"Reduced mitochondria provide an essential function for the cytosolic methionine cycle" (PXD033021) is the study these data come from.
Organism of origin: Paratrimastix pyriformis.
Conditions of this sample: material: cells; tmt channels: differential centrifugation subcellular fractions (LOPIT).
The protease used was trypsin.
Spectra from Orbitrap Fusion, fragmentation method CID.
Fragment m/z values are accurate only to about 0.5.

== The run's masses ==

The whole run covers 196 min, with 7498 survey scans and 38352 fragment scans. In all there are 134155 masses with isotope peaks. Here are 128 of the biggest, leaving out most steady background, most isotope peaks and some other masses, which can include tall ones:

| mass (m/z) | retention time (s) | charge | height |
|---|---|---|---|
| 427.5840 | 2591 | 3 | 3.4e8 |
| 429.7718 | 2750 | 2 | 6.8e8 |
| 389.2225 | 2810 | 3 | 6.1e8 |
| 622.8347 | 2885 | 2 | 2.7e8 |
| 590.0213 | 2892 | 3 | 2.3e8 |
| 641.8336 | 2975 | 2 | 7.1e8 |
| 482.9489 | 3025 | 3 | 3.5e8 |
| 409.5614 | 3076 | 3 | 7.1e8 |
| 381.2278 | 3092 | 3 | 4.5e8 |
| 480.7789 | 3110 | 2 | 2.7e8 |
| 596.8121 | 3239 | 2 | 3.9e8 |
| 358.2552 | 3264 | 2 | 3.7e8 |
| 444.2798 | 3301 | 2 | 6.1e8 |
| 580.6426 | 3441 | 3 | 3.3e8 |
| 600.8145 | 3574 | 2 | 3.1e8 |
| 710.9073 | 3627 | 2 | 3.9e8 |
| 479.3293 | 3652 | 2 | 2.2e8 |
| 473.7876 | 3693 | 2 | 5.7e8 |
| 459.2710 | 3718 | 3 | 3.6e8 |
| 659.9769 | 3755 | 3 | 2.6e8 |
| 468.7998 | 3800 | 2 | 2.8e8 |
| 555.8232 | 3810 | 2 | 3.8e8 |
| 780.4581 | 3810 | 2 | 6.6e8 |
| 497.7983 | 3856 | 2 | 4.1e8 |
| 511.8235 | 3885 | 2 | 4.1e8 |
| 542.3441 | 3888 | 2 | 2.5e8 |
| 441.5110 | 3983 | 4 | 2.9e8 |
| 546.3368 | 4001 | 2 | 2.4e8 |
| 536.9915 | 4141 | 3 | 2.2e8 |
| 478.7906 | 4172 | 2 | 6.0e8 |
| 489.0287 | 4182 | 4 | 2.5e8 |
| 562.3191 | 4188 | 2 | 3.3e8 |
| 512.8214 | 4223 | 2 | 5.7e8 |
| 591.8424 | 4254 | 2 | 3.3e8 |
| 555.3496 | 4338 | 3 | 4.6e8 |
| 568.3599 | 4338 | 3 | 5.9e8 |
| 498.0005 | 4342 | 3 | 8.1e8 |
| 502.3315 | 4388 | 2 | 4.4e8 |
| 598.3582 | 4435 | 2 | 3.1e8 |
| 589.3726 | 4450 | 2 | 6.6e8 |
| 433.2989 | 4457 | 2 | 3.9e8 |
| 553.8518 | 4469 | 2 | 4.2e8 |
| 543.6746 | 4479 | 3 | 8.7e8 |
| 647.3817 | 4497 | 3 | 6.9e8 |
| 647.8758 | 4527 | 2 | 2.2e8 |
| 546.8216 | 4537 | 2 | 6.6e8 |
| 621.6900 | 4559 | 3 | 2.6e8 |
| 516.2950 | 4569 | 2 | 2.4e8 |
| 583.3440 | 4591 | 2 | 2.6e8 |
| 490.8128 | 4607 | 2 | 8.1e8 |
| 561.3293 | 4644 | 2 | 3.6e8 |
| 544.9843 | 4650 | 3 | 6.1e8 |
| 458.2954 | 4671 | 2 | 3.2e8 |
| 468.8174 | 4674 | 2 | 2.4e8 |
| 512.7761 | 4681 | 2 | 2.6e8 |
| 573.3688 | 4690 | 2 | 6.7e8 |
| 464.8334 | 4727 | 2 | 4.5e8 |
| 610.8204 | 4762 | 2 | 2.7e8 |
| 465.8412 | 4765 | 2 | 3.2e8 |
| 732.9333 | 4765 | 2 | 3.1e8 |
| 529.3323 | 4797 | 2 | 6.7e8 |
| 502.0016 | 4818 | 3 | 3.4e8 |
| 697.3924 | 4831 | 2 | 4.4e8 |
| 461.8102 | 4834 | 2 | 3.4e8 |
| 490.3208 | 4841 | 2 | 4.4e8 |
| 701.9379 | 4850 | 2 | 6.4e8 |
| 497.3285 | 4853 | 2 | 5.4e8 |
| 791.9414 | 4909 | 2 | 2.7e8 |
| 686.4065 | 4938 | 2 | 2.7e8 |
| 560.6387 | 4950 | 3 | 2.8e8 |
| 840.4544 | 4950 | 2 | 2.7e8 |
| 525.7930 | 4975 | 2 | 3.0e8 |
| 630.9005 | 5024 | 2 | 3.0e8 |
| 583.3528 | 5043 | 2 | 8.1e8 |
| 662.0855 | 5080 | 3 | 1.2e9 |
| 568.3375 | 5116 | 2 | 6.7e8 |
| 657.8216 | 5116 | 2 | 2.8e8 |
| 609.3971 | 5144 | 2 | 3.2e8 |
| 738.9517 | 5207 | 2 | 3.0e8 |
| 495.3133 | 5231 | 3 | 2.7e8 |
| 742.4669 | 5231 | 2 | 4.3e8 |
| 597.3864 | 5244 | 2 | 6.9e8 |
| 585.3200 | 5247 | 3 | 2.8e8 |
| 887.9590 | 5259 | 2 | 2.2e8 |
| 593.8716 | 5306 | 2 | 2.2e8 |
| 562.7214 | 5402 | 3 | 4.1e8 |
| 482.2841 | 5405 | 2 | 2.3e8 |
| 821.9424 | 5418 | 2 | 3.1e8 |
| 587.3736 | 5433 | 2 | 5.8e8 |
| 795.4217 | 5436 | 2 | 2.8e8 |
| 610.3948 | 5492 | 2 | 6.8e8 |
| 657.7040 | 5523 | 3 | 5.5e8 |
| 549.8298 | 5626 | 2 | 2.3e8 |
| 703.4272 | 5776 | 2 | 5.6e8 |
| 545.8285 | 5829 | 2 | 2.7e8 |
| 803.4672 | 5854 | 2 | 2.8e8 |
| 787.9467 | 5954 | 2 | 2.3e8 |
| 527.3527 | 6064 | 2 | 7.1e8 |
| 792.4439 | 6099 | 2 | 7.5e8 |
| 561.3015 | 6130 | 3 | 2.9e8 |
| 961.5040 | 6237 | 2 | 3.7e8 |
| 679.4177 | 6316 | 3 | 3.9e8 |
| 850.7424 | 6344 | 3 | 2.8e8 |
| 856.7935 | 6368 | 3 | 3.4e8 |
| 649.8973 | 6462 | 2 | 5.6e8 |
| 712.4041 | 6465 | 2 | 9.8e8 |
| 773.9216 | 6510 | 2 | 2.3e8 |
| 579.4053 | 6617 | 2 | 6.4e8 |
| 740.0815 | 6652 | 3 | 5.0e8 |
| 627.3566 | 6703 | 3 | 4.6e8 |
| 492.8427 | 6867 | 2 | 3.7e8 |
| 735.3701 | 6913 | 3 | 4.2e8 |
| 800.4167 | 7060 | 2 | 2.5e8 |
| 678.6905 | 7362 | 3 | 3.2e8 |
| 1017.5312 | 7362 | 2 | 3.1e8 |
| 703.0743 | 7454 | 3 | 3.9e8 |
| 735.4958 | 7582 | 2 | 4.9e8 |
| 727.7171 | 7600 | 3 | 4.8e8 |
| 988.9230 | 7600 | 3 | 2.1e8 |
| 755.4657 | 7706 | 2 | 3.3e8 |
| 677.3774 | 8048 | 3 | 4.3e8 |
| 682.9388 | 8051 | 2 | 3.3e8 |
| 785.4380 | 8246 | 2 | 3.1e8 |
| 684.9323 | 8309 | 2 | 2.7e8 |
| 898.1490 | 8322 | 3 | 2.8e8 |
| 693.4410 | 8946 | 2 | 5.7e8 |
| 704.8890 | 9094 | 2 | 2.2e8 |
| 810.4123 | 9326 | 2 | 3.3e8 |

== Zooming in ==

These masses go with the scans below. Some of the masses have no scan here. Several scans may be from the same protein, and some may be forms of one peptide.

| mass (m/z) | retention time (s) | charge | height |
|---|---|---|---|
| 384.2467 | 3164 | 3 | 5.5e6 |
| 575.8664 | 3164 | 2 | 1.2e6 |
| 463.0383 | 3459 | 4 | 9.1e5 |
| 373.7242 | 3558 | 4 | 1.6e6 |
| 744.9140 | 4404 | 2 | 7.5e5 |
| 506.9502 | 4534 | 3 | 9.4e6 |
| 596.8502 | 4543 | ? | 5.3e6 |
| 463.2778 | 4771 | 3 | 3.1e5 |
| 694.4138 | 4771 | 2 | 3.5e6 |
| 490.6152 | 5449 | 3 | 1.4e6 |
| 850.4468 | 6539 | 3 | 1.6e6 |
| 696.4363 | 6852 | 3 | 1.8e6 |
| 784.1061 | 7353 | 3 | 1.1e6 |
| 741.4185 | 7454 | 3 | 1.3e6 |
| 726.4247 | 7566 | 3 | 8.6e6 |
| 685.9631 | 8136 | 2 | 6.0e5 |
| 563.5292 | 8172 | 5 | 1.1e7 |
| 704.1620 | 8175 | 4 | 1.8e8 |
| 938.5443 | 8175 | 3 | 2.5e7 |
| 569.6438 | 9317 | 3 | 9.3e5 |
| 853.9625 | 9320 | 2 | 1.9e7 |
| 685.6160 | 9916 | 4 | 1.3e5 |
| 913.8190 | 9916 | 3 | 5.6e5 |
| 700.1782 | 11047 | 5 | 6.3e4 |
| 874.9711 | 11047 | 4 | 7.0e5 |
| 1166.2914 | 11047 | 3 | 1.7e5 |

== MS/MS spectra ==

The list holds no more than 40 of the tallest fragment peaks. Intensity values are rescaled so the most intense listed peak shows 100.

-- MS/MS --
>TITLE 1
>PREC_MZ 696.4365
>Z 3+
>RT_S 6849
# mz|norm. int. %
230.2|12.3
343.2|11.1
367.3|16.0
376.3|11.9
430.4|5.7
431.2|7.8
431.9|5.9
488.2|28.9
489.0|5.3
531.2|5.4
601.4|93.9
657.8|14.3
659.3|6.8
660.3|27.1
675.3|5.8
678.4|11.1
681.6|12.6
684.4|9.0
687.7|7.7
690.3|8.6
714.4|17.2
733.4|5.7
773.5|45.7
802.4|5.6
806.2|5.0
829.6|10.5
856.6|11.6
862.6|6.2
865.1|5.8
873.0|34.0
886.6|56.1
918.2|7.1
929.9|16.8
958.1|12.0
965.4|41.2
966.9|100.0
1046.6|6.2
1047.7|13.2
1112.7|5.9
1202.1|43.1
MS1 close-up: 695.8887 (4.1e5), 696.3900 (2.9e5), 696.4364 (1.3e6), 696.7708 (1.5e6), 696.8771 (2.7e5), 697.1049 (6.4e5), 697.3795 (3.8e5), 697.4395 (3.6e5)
Leading candidate: (tmt)-ISTQ(deam)LIPELEK(tmt)K(tmt)
Match confidence: 0.98
From: 40S ribosomal protein S7 (PAPYR_4824, A0ABQ8UJ93)
Peaks accounted for: 376.3 is y1, 367.3 is y2^2+, 862.6 is y3, 431.9 is y3^2+, 488.2 is y4^2+, 601.4 is y6^2+, 657.8 is y7^2+, 714.4 is y8^2+, 829.6 is y10^2+, 873.0 is y11^2+, 343.2 is b1, 430.4 is b2, 660.3 is b4, 773.5 is b5, 886.6 is b6, 1112.7 is b8, 856.6 is b11^2+

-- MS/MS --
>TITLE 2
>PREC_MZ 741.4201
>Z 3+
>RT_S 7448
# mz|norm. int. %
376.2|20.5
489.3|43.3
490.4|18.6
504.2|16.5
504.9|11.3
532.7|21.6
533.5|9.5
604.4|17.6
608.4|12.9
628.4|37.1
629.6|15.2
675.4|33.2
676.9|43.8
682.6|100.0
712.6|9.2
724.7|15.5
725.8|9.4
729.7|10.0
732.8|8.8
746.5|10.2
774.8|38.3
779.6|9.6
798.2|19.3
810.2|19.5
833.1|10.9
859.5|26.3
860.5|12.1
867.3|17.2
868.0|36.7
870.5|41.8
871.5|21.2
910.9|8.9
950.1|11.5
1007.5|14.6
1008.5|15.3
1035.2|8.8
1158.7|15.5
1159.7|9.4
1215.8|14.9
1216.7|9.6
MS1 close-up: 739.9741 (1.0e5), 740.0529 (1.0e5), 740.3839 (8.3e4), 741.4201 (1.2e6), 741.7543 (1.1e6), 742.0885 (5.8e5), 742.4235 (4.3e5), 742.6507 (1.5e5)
Leading candidate: (tmt)-ALVDLEHGPSDLAADLK(tmt)
Match confidence: 0.99
From: 40S ribosomal protein S7 (PAPYR_4824, A0ABQ8UJ93)
Peaks accounted for: 376.2 is y1, 489.3 is y2, 604.4 is y3, 675.4 is y4, 746.5 is y5, 859.5 is y6, 1158.7 is y9, 1215.8 is y10, 608.4 is y10^2+, 676.9 is y11^2+, 798.2 is y13^2+, 628.4 is b4, 870.5 is b6, 1007.5 is b7, 504.2 is b7^2+, 532.7 is b8^2+, 682.6 is b11^2+, 774.8 is b13^2+, 810.2 is b14^2+, 867.3 is b15^2+, 490.4 is y2 M+1, 860.5 is y6 M+1, 871.5 is b6 M+1, 1159.7 is y9 M+1, 1216.7 is y10 M+1

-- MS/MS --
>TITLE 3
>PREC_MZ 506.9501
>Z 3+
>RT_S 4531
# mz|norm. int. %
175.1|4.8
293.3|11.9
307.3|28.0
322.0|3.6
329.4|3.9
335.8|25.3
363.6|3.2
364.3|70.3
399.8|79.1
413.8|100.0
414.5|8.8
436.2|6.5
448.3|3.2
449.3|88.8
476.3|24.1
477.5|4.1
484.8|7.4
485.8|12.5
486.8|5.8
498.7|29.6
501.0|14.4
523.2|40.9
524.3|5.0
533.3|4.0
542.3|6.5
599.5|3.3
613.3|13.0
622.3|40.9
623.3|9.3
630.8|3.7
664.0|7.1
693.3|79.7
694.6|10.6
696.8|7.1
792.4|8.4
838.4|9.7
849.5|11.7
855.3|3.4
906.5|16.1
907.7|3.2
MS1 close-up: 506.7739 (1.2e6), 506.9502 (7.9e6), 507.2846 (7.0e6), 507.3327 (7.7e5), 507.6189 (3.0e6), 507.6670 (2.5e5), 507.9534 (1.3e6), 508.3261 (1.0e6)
Leading candidate: (tmt)-VFHGGVAVSNFR
Match confidence: 0.99
From: ornithine carbamoyltransferase (PAPYR_676, M4QW99)
Peaks accounted for: 175.1 is y1, 322.0 is y2, 436.2 is y3, 523.2 is y4, 622.3 is y5, 693.3 is y6, 792.4 is y7, 849.5 is y8, 906.5 is y9, 329.4 is b1, 476.3 is b2, 613.3 is b3, 307.3 is b3^2+, 335.8 is b4^2+, 364.3 is b5^2+, 413.8 is b6^2+, 449.3 is b7^2+, 498.7 is b8^2+, 542.3 is b9^2+, 599.5 is b10^2+, 533.3 is b9-18^2+, 664.0 is b11-18^2+, 448.3 is a2, 501.0 is precursor-18^3+, 477.5 is b2 M+1, 524.3 is y4 M+1, 623.3 is y5 M+1

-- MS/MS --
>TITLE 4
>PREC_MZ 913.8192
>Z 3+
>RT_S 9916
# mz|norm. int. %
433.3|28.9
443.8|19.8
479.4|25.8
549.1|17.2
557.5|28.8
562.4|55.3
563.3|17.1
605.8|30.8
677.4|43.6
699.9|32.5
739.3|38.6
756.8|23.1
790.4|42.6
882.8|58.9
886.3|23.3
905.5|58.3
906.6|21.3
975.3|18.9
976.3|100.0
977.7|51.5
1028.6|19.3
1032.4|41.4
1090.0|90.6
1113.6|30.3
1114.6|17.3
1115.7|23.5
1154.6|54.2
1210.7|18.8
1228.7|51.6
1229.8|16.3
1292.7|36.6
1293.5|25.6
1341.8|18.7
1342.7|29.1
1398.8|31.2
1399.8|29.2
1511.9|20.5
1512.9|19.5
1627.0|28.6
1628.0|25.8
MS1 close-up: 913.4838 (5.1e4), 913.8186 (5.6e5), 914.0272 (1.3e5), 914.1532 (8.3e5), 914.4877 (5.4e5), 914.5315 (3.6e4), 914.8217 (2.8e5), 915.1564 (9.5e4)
Leading candidate: (tmt)-FSFQFAASLLGLDHADLDEGK(tmt)
Match confidence: 0.99
From: ornithine carbamoyltransferase (PAPYR_676, M4QW99)
Peaks accounted for: 433.3 is y2, 562.4 is y3, 677.4 is y4, 790.4 is y5, 905.5 is y6, 1113.6 is y8, 557.5 is y8^2+, 739.3 is b4, 443.8 is b5^2+, 479.4 is b6^2+, 1028.6 is b7, 1115.7 is b8, 1627.0 is b13, 882.8 is b14^2+, 975.3 is b16^2+, 1032.4 is b17^2+, 1090.0 is b18^2+, 699.9 is y11^2+ or b11^2+, 756.8 is y12^2+ or b12^2+, 1210.7 is b9-18 or y9-18, 1228.7 is b9 or y9, 1341.8 is b10 or y10, 1398.8 is y11 or b11, 1511.9 is b12 or y12, 563.3 is y3 M+1, 906.6 is y6 M+1, 1114.6 is y8 M+1, 1628.0 is b13 M+1

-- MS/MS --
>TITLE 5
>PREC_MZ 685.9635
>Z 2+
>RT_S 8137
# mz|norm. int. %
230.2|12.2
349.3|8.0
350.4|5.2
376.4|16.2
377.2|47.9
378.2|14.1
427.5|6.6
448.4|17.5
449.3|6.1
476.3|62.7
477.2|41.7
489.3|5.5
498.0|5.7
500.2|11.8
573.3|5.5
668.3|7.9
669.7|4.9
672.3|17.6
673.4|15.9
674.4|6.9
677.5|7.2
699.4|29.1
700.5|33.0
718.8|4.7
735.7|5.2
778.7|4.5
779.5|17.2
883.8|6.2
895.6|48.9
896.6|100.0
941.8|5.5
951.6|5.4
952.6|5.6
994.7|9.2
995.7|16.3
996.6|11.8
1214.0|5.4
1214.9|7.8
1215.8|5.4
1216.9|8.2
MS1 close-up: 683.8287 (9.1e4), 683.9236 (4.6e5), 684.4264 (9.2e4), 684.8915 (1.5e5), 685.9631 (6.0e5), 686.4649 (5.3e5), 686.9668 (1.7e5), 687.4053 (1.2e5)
Leading candidate: (tmt)-FVPVPLLK(tmt)
Match confidence: 0.99
From: 40S ribosomal protein S7 (PAPYR_4824, A0ABQ8UJ93)
Peaks accounted for: 376.4 is y1, 489.3 is y2, 699.4 is y4, 895.6 is y6, 994.7 is y7, 498.0 is y7^2+, 377.2 is b1, 476.3 is b2, 573.3 is b3, 672.3 is b4, 995.7 is b7, 349.3 is a1, 448.4 is a2 or y6^2+, 378.2 is b1 M+1, 996.6 is b7 M+1

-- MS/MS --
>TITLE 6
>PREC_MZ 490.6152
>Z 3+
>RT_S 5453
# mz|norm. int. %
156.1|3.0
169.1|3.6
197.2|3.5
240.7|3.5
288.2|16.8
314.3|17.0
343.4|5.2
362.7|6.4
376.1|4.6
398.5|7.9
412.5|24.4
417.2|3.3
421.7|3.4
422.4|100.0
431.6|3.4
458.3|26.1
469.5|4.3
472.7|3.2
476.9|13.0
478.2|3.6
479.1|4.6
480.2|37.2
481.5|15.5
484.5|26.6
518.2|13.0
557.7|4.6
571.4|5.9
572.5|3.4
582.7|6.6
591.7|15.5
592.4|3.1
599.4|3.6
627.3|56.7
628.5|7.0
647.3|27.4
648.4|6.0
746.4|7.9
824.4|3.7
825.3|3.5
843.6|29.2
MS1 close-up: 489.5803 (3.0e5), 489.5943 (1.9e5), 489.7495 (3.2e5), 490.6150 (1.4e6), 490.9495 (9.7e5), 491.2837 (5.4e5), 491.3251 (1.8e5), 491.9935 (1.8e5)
Leading candidate: (tmt)-IHFPVETEIR
Match confidence: 0.99
From: Phosphatidylserine decarboxylase (PAPYR_10208, A0ABQ8U6L2)
Peaks accounted for: 288.2 is y2, 417.2 is y3, 518.2 is y4, 647.3 is y5, 746.4 is y6, 843.6 is y7, 422.4 is y7^2+, 480.2 is b2, 240.7 is b2^2+, 627.3 is b3, 314.3 is b3^2+, 362.7 is b4^2+, 412.5 is b5^2+, 476.9 is b6^2+, 591.7 is b8^2+, 599.4 is a3, 628.5 is b3 M+1

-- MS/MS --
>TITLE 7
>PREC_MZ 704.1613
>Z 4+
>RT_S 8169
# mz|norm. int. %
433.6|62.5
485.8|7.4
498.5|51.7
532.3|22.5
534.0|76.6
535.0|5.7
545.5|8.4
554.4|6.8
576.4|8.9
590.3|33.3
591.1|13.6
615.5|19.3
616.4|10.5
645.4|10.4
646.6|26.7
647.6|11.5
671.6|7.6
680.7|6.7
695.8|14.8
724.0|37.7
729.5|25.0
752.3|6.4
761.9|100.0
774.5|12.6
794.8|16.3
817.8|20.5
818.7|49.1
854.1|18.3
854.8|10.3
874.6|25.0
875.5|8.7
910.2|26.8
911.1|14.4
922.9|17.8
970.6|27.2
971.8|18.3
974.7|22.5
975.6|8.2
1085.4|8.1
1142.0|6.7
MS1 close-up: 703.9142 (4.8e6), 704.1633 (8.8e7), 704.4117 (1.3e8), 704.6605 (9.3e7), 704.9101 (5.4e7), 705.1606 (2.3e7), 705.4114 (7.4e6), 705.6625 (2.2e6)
Leading candidate: (tmt)-TLTAIHEAILDDIAHPVEIVGK(tmt)
Match confidence: 0.99
From: 40S ribosomal protein S7 (PAPYR_4824, A0ABQ8UJ93)
Peaks accounted for: 532.3 is y3, 645.4 is y4, 774.5 is y5, 970.6 is y7, 485.8 is y7^2+, 554.4 is y8^2+, 874.6 is y14^2+, 910.2 is y15^2+, 974.7 is y16^2+, 729.5 is b5, 433.6 is b6^2+, 498.5 is b7^2+, 534.0 is b8^2+, 818.7 is b13^2+, 854.1 is b14^2+, 922.9 is b15^2+, 615.5 is b15^3+, 680.7 is b17^3+, 1085.4 is b18^2+, 724.0 is b18^3+, 1142.0 is b19^2+, 752.3 is y12-18^2+, 590.3 is b9^2+ or y9^2+, 761.9 is b12^2+ or y12^2+, 971.8 is y7 M+1

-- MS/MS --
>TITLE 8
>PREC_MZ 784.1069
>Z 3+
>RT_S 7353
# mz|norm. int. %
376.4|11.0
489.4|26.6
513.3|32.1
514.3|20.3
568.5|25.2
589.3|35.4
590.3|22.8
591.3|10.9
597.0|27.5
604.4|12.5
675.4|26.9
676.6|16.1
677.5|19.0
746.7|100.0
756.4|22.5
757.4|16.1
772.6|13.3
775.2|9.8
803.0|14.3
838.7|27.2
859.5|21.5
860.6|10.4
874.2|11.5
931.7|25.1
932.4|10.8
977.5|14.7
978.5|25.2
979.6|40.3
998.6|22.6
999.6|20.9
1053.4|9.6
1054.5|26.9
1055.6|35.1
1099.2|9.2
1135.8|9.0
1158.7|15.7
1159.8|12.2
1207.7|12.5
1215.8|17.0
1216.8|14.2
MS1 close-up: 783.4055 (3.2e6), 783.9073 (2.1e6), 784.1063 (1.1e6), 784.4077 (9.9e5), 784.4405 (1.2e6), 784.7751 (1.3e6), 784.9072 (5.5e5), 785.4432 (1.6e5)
Compared with scan 2, the neutral mass is about 128.06 Da heavier. Recurring here: that scan's y1, y2, y3, y4, y6, y9 and y10. Shifted by that mass, divided by the ion's charge: that scan's b4 to 756.4 (b5 here), b6 to 998.6 (b7 here), b7 to 1135.8 (b8 here), b7^2+ to 568.5 (b8^2+ here), b8^2+ to 597.0 (b9^2+ here).
Leading candidate: (tmt)-QALVDLEHGPSDLAADLK(tmt)
Match confidence: 0.99
From: 40S ribosomal protein S7 (PAPYR_4824, A0ABQ8UJ93)
Peaks accounted for: 376.4 is y1, 489.4 is y2, 604.4 is y3, 675.4 is y4, 859.5 is y6, 1158.7 is y9, 1215.8 is y10, 756.4 is b5, 998.6 is b7, 1135.8 is b8, 568.5 is b8^2+, 597.0 is b9^2+, 746.7 is b12^2+, 803.0 is b13^2+, 838.7 is b14^2+, 874.2 is b15^2+, 931.7 is b16^2+, 860.6 is y6 M+1, 1159.8 is y9 M+1, 1216.8 is y10 M+1

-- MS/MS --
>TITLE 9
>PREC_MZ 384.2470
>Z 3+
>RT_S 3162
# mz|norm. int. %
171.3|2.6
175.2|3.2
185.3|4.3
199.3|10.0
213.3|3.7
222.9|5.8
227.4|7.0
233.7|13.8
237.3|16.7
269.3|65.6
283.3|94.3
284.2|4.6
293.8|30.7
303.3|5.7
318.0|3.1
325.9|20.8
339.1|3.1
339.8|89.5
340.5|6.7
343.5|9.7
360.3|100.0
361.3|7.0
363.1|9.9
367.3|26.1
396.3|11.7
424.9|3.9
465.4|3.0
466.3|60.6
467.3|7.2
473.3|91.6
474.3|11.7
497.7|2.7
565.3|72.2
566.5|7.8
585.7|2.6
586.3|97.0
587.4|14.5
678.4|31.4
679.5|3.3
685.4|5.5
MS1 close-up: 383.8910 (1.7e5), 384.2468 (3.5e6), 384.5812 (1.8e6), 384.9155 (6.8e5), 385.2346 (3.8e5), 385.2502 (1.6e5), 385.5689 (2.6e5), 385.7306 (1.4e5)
Leading candidate: (tmt)-HVVIIGQR
Match confidence: 0.99
From: 40S ribosomal protein S7 (PAPYR_4824, A0ABQ8UJ93)
Peaks accounted for: 175.2 is y1, 303.3 is y2, 360.3 is y3, 473.3 is y4, 237.3 is y4^2+, 586.3 is y5, 293.8 is y5^2+, 685.4 is y6, 343.5 is y6^2+, 367.3 is b1, 466.3 is b2, 233.7 is b2^2+, 565.3 is b3, 283.3 is b3^2+, 678.4 is b4, 339.8 is b4^2+, 396.3 is b5^2+, 424.9 is b6^2+, 361.3 is y3 M+1, 467.3 is b2 M+1, 474.3 is y4 M+1, 566.5 is b3 M+1, 587.4 is y5 M+1, 679.5 is b4 M+1

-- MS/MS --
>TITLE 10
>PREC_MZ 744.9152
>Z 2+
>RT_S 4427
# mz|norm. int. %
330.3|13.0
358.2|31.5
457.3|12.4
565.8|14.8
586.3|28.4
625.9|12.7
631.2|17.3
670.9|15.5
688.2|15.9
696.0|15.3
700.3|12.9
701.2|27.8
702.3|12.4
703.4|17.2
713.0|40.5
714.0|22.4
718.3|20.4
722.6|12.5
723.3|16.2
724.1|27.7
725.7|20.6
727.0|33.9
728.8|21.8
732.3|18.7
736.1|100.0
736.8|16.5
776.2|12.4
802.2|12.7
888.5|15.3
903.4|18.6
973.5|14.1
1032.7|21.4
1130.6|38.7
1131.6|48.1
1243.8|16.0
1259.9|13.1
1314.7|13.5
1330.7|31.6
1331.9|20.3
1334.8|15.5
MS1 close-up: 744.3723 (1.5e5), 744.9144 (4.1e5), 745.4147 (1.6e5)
Leading candidate: (tmt)-QVENTSLEIAR
Match confidence: 0.99
From: Syntaxin 18 (PAPYR_8581, A0ABQ8UAE3)
Peaks accounted for: 688.2 is y6, 903.4 is y8, 1032.7 is y9, 1131.6 is y10, 358.2 is b1, 457.3 is b2, 586.3 is b3, 700.3 is b4, 888.5 is b6, 1130.6 is b8, 1243.8 is b9, 1314.7 is b10, 330.3 is a1, 973.5 is a7, 736.1 is precursor-18^2+

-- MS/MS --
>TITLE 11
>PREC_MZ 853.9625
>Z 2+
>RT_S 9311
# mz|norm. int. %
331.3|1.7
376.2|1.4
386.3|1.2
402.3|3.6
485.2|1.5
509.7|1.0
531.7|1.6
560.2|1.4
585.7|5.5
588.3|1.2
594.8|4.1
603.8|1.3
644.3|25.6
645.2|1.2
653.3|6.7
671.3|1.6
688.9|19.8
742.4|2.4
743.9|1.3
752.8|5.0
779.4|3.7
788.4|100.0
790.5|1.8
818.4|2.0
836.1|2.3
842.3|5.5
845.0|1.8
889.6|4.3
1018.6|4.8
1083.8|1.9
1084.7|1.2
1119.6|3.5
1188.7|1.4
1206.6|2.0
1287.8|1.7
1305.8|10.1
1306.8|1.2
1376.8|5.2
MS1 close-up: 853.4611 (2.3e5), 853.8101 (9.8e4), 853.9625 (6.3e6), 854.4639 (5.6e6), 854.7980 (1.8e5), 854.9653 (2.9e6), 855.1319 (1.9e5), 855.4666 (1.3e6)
Leading candidate: (tmt)-GVVADAFETSVAQAL
Match confidence: 0.99
From: 40S ribosomal protein S7 (PAPYR_4824, A0ABQ8UJ93)
Peaks accounted for: 402.3 is y4, 742.4 is b6, 889.6 is b7, 1119.6 is b9, 1206.6 is b10, 1305.8 is b11, 1376.8 is b12, 653.3 is b5-18, 1306.8 is b11 M+1

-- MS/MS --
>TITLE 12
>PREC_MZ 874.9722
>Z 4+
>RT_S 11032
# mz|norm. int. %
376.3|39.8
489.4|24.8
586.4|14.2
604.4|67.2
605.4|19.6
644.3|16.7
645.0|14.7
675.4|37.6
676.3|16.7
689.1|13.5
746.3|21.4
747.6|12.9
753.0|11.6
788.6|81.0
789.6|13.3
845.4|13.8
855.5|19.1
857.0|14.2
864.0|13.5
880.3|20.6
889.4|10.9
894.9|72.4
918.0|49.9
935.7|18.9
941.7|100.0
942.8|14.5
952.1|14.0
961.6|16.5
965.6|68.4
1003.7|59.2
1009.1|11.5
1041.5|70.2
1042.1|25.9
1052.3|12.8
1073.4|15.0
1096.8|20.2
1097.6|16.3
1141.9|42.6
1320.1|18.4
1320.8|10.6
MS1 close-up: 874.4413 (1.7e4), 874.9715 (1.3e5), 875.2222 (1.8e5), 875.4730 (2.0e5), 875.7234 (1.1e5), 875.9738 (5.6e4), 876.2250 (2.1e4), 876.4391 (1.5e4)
Relative to scan 8, this peptide measures about 1146.56 Da heavier. Recurring here: that scan's y1, y2, y3 and y4. Moved by the same mass, divided by the ion's charge: that scan's b8^2+ to 1141.9 (b20^2+ here), b12^2+ to 1320.1 (b24^2+ here).
Leading candidate: (tmt)-GVVADAFETSVAQALVDLEHGPSDLAADLK(tmt)
Match confidence: 0.90
From: 40S ribosomal protein S7 (PAPYR_4824, A0ABQ8UJ93)
Peaks accounted for: 376.3 is y1, 489.4 is y2, 604.4 is y3, 675.4 is y4, 855.5 is y14^2+, 961.6 is y16^2+, 1096.8 is y19^2+, 889.4 is b7, 753.0 is b13^2+, 788.6 is b14^2+, 845.4 is b15^2+, 894.9 is b16^2+, 952.1 is b17^2+, 1073.4 is b19^2+, 1141.9 is b20^2+, 1320.1 is b24^2+, 586.4 is y3-18, 605.4 is y3 M+1, 676.3 is y4 M+1

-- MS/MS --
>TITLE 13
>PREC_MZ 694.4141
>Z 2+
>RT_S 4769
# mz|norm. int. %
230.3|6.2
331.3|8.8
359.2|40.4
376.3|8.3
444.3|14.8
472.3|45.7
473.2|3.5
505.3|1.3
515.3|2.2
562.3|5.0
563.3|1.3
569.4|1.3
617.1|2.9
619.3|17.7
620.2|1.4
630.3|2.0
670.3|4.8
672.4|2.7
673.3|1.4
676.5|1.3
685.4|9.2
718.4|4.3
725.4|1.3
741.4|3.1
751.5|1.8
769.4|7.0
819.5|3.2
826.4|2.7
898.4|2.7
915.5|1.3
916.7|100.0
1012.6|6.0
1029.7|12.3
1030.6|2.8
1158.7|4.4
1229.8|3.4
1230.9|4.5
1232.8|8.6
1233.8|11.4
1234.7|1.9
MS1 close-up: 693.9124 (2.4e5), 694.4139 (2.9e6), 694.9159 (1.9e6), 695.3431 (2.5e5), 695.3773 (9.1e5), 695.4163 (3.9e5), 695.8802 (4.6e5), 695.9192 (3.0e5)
Leading candidate: (tmt)-EIPTVGGQ(deam)K(tmt)
Match confidence: 0.99
From: 40S ribosomal protein S7 (PAPYR_4824, A0ABQ8UJ93)
Peaks accounted for: 376.3 is y1, 505.3 is y2, 562.3 is y3, 619.3 is y4, 718.4 is y5, 819.5 is y6, 916.7 is y7, 1029.7 is y8, 515.3 is y8^2+, 359.2 is b1, 472.3 is b2, 569.4 is b3, 670.3 is b4, 769.4 is b5, 826.4 is b6, 898.4 is y7-18, 751.5 is b5-18, 331.3 is a1, 444.3 is a2, 741.4 is a5, 685.4 is precursor-18^2+, 473.2 is b2 M+1, 563.3 is y3 M+1, 620.2 is y4 M+1, 1030.6 is y8 M+1

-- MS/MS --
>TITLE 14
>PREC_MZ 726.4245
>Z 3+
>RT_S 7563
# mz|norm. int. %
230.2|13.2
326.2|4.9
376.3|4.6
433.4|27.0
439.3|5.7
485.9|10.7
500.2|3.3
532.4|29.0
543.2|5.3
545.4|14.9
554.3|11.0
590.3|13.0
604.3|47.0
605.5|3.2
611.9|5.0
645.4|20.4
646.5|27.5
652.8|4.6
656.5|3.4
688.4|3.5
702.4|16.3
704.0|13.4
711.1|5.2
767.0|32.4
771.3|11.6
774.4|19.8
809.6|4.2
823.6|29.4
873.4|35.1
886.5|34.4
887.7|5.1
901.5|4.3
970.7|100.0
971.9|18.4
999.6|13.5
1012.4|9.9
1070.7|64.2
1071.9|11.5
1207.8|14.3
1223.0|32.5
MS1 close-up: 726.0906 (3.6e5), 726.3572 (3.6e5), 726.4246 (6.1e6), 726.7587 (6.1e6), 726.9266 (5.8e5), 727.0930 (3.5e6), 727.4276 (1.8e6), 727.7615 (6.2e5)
Compared with scan 7, the neutral mass is about 636.36 Da lighter. The peaks in common include that scan's y3, y4, y5, y7, y7^2+ and y8^2+. Shifted by that mass, divided by the ion's charge: scan 7's b15^2+ to 604.3 (b9^2+ here), b18^2+ to 767.0 (b12^2+ here), b19^2+ to 823.6 (b13^2+ here).
Leading candidate: (tmt)-EAILDDIAHPVEIVGK(tmt)
Match confidence: 0.99
From: 40S ribosomal protein S7 (PAPYR_4824, A0ABQ8UJ93)
Peaks accounted for: 376.3 is y1, 433.4 is y2, 532.4 is y3, 645.4 is y4, 774.4 is y5, 970.7 is y7, 485.9 is y7^2+, 554.3 is y8^2+, 590.3 is y9^2+, 646.5 is y10^2+, 704.0 is y11^2+, 543.2 is b3, 656.5 is b4, 771.3 is b5, 886.5 is b6, 999.6 is b7, 1070.7 is b8, 1207.8 is b9, 604.3 is b9^2+, 652.8 is b10^2+, 702.4 is b11^2+, 767.0 is b12^2+, 823.6 is b13^2+, 545.4 is y8-18^2+, 873.4 is y6 or b14^2+

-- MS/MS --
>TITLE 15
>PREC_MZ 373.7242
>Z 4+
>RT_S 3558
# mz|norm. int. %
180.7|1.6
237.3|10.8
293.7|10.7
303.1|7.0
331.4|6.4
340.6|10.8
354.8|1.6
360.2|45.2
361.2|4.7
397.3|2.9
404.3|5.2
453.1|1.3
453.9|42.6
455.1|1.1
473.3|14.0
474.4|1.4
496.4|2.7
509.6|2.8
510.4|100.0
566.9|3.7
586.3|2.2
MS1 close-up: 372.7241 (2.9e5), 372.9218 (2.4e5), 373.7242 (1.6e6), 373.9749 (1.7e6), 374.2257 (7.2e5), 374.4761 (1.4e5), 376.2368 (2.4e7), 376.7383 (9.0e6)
Compared with scan 9, the neutral mass is about 341.15 Da heavier. The peaks in common include that scan's y2, y3, y4, y4^2+, y5 and y5^2+. Moved by the same mass, divided by the ion's charge: scan 9's b2^2+ to 404.3 (b5^2+ here), b3^2+ to 453.9 (b6^2+ here), b4^2+ to 510.4 (b7^2+ here), b5^2+ to 566.9 (b8^2+ here).
Leading candidate: (tmt)-FGHHVVIIGQR
Match confidence: 0.99
From: 40S ribosomal protein S7 (PAPYR_4824, A0ABQ8UJ93)
Peaks accounted for: 303.1 is y2, 360.2 is y3, 473.3 is y4, 237.3 is y4^2+, 586.3 is y5, 293.7 is y5^2+, 404.3 is b5^2+, 453.9 is b6^2+, 510.4 is b7^2+, 340.6 is b7^3+, 566.9 is b8^2+, 397.3 is b9^3+, 361.2 is y3 M+1, 474.4 is y4 M+1

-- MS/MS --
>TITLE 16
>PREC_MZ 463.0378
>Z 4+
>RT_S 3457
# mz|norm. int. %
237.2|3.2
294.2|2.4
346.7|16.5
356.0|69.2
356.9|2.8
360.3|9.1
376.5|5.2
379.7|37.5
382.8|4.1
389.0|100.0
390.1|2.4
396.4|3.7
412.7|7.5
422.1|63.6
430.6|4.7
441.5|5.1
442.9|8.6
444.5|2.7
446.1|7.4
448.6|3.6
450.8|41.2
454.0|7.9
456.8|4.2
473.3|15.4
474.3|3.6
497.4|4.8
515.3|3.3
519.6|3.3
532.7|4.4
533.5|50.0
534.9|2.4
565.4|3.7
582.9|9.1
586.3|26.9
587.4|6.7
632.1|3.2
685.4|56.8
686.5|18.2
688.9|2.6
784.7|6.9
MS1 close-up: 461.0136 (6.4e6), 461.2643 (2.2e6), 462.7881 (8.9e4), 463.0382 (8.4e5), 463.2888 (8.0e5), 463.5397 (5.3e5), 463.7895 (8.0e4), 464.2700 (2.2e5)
Relative to scan 15, this peptide measures about 357.25 Da heavier. Recurring here: scan 15's y3, y4, y4^2+ and y5. Moved by the same mass, divided by the ion's charge: scan 15's b5^2+ to 582.9 (b6^2+ here), b7^2+ to 688.9 (b8^2+ here).
Leading candidate: (tmt)-K(tmt)FGHHVVIIGQR
Match confidence: 0.95
From: 40S ribosomal protein S7 (PAPYR_4824, A0ABQ8UJ93)
Peaks accounted for: 360.3 is y3, 473.3 is y4, 237.2 is y4^2+, 586.3 is y5, 685.4 is y6, 533.5 is b5^2+, 582.9 is b6^2+, 389.0 is b6^3+, 688.9 is b8^2+, 474.3 is y4 M+1, 686.5 is y6 M+1

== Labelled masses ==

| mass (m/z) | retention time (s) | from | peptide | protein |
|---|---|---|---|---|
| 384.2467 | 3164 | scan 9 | (tmt)-HVVIIGQR | 40S ribosomal protein S7 (A0ABQ8UJ93) |
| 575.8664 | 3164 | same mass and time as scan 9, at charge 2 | (tmt)-HVVIIGQR | 40S ribosomal protein S7 (A0ABQ8UJ93) |
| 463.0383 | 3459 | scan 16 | (tmt)-K(tmt)FGHHVVIIGQR | 40S ribosomal protein S7 (A0ABQ8UJ93) |
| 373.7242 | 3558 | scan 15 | (tmt)-FGHHVVIIGQR | 40S ribosomal protein S7 (A0ABQ8UJ93) |
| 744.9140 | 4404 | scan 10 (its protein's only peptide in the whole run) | (tmt)-QVENTSLEIAR | Syntaxin 18 (A0ABQ8UAE3) (rests on one peptide) |
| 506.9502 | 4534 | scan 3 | (tmt)-VFHGGVAVSNFR | ornithine carbamoyltransferase (M4QW99) |
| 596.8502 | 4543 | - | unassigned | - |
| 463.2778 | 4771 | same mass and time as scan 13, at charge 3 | (tmt)-EIPTVGGQ(deam)K(tmt) | 40S ribosomal protein S7 (A0ABQ8UJ93) |
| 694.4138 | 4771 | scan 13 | (tmt)-EIPTVGGQ(deam)K(tmt) | 40S ribosomal protein S7 (A0ABQ8UJ93) |
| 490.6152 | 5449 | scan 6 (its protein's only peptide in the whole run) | (tmt)-IHFPVETEIR | Phosphatidylserine decarboxylase (A0ABQ8U6L2) (rests on one peptide) |
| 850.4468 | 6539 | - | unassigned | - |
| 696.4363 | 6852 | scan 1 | (tmt)-ISTQ(deam)LIPELEK(tmt)K(tmt) | 40S ribosomal protein S7 (A0ABQ8UJ93) |
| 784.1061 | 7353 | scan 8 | (tmt)-QALVDLEHGPSDLAADLK(tmt) | 40S ribosomal protein S7 (A0ABQ8UJ93) |
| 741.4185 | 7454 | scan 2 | (tmt)-ALVDLEHGPSDLAADLK(tmt) | 40S ribosomal protein S7 (A0ABQ8UJ93) |
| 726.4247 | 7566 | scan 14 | (tmt)-EAILDDIAHPVEIVGK(tmt) | 40S ribosomal protein S7 (A0ABQ8UJ93) |
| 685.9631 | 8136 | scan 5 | (tmt)-FVPVPLLK(tmt) | 40S ribosomal protein S7 (A0ABQ8UJ93) |
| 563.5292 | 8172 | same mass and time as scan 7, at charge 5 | (tmt)-TLTAIHEAILDDIAHPVEIVGK(tmt) | 40S ribosomal protein S7 (A0ABQ8UJ93) |
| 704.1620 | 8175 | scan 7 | (tmt)-TLTAIHEAILDDIAHPVEIVGK(tmt) | 40S ribosomal protein S7 (A0ABQ8UJ93) |
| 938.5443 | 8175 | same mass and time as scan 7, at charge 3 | (tmt)-TLTAIHEAILDDIAHPVEIVGK(tmt) | 40S ribosomal protein S7 (A0ABQ8UJ93) |
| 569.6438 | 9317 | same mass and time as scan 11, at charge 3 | (tmt)-GVVADAFETSVAQAL | 40S ribosomal protein S7 (A0ABQ8UJ93) |
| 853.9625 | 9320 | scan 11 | (tmt)-GVVADAFETSVAQAL | 40S ribosomal protein S7 (A0ABQ8UJ93) |
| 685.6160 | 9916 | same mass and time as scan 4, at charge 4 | (tmt)-FSFQFAASLLGLDHADLDEGK(tmt) | ornithine carbamoyltransferase (M4QW99) |
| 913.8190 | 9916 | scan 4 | (tmt)-FSFQFAASLLGLDHADLDEGK(tmt) | ornithine carbamoyltransferase (M4QW99) |
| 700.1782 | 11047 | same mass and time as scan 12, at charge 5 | (tmt)-GVVADAFETSVAQALVDLEHGPSDLAADLK(tmt) | 40S ribosomal protein S7 (A0ABQ8UJ93) |
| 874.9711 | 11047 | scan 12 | (tmt)-GVVADAFETSVAQALVDLEHGPSDLAADLK(tmt) | 40S ribosomal protein S7 (A0ABQ8UJ93) |
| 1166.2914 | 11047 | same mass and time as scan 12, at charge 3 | (tmt)-GVVADAFETSVAQALVDLEHGPSDLAADLK(tmt) | 40S ribosomal protein S7 (A0ABQ8UJ93) |

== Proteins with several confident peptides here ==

- Scans 1, 2, 5, 7, 8, 9, 11, 12, 13, 14, 15 and 16: 12 peptides of 40S ribosomal protein S7 (PAPYR_4824, A0ABQ8UJ93). These scans cover residues 13-42, 51-59, 64-71, 76-98 and 119-140 of its 189 residues.
- Scans 3 and 4: 2 peptides of ornithine carbamoyltransferase (PAPYR_676, M4QW99). These scans cover residues 72-83 and 91-111 of its 412 residues.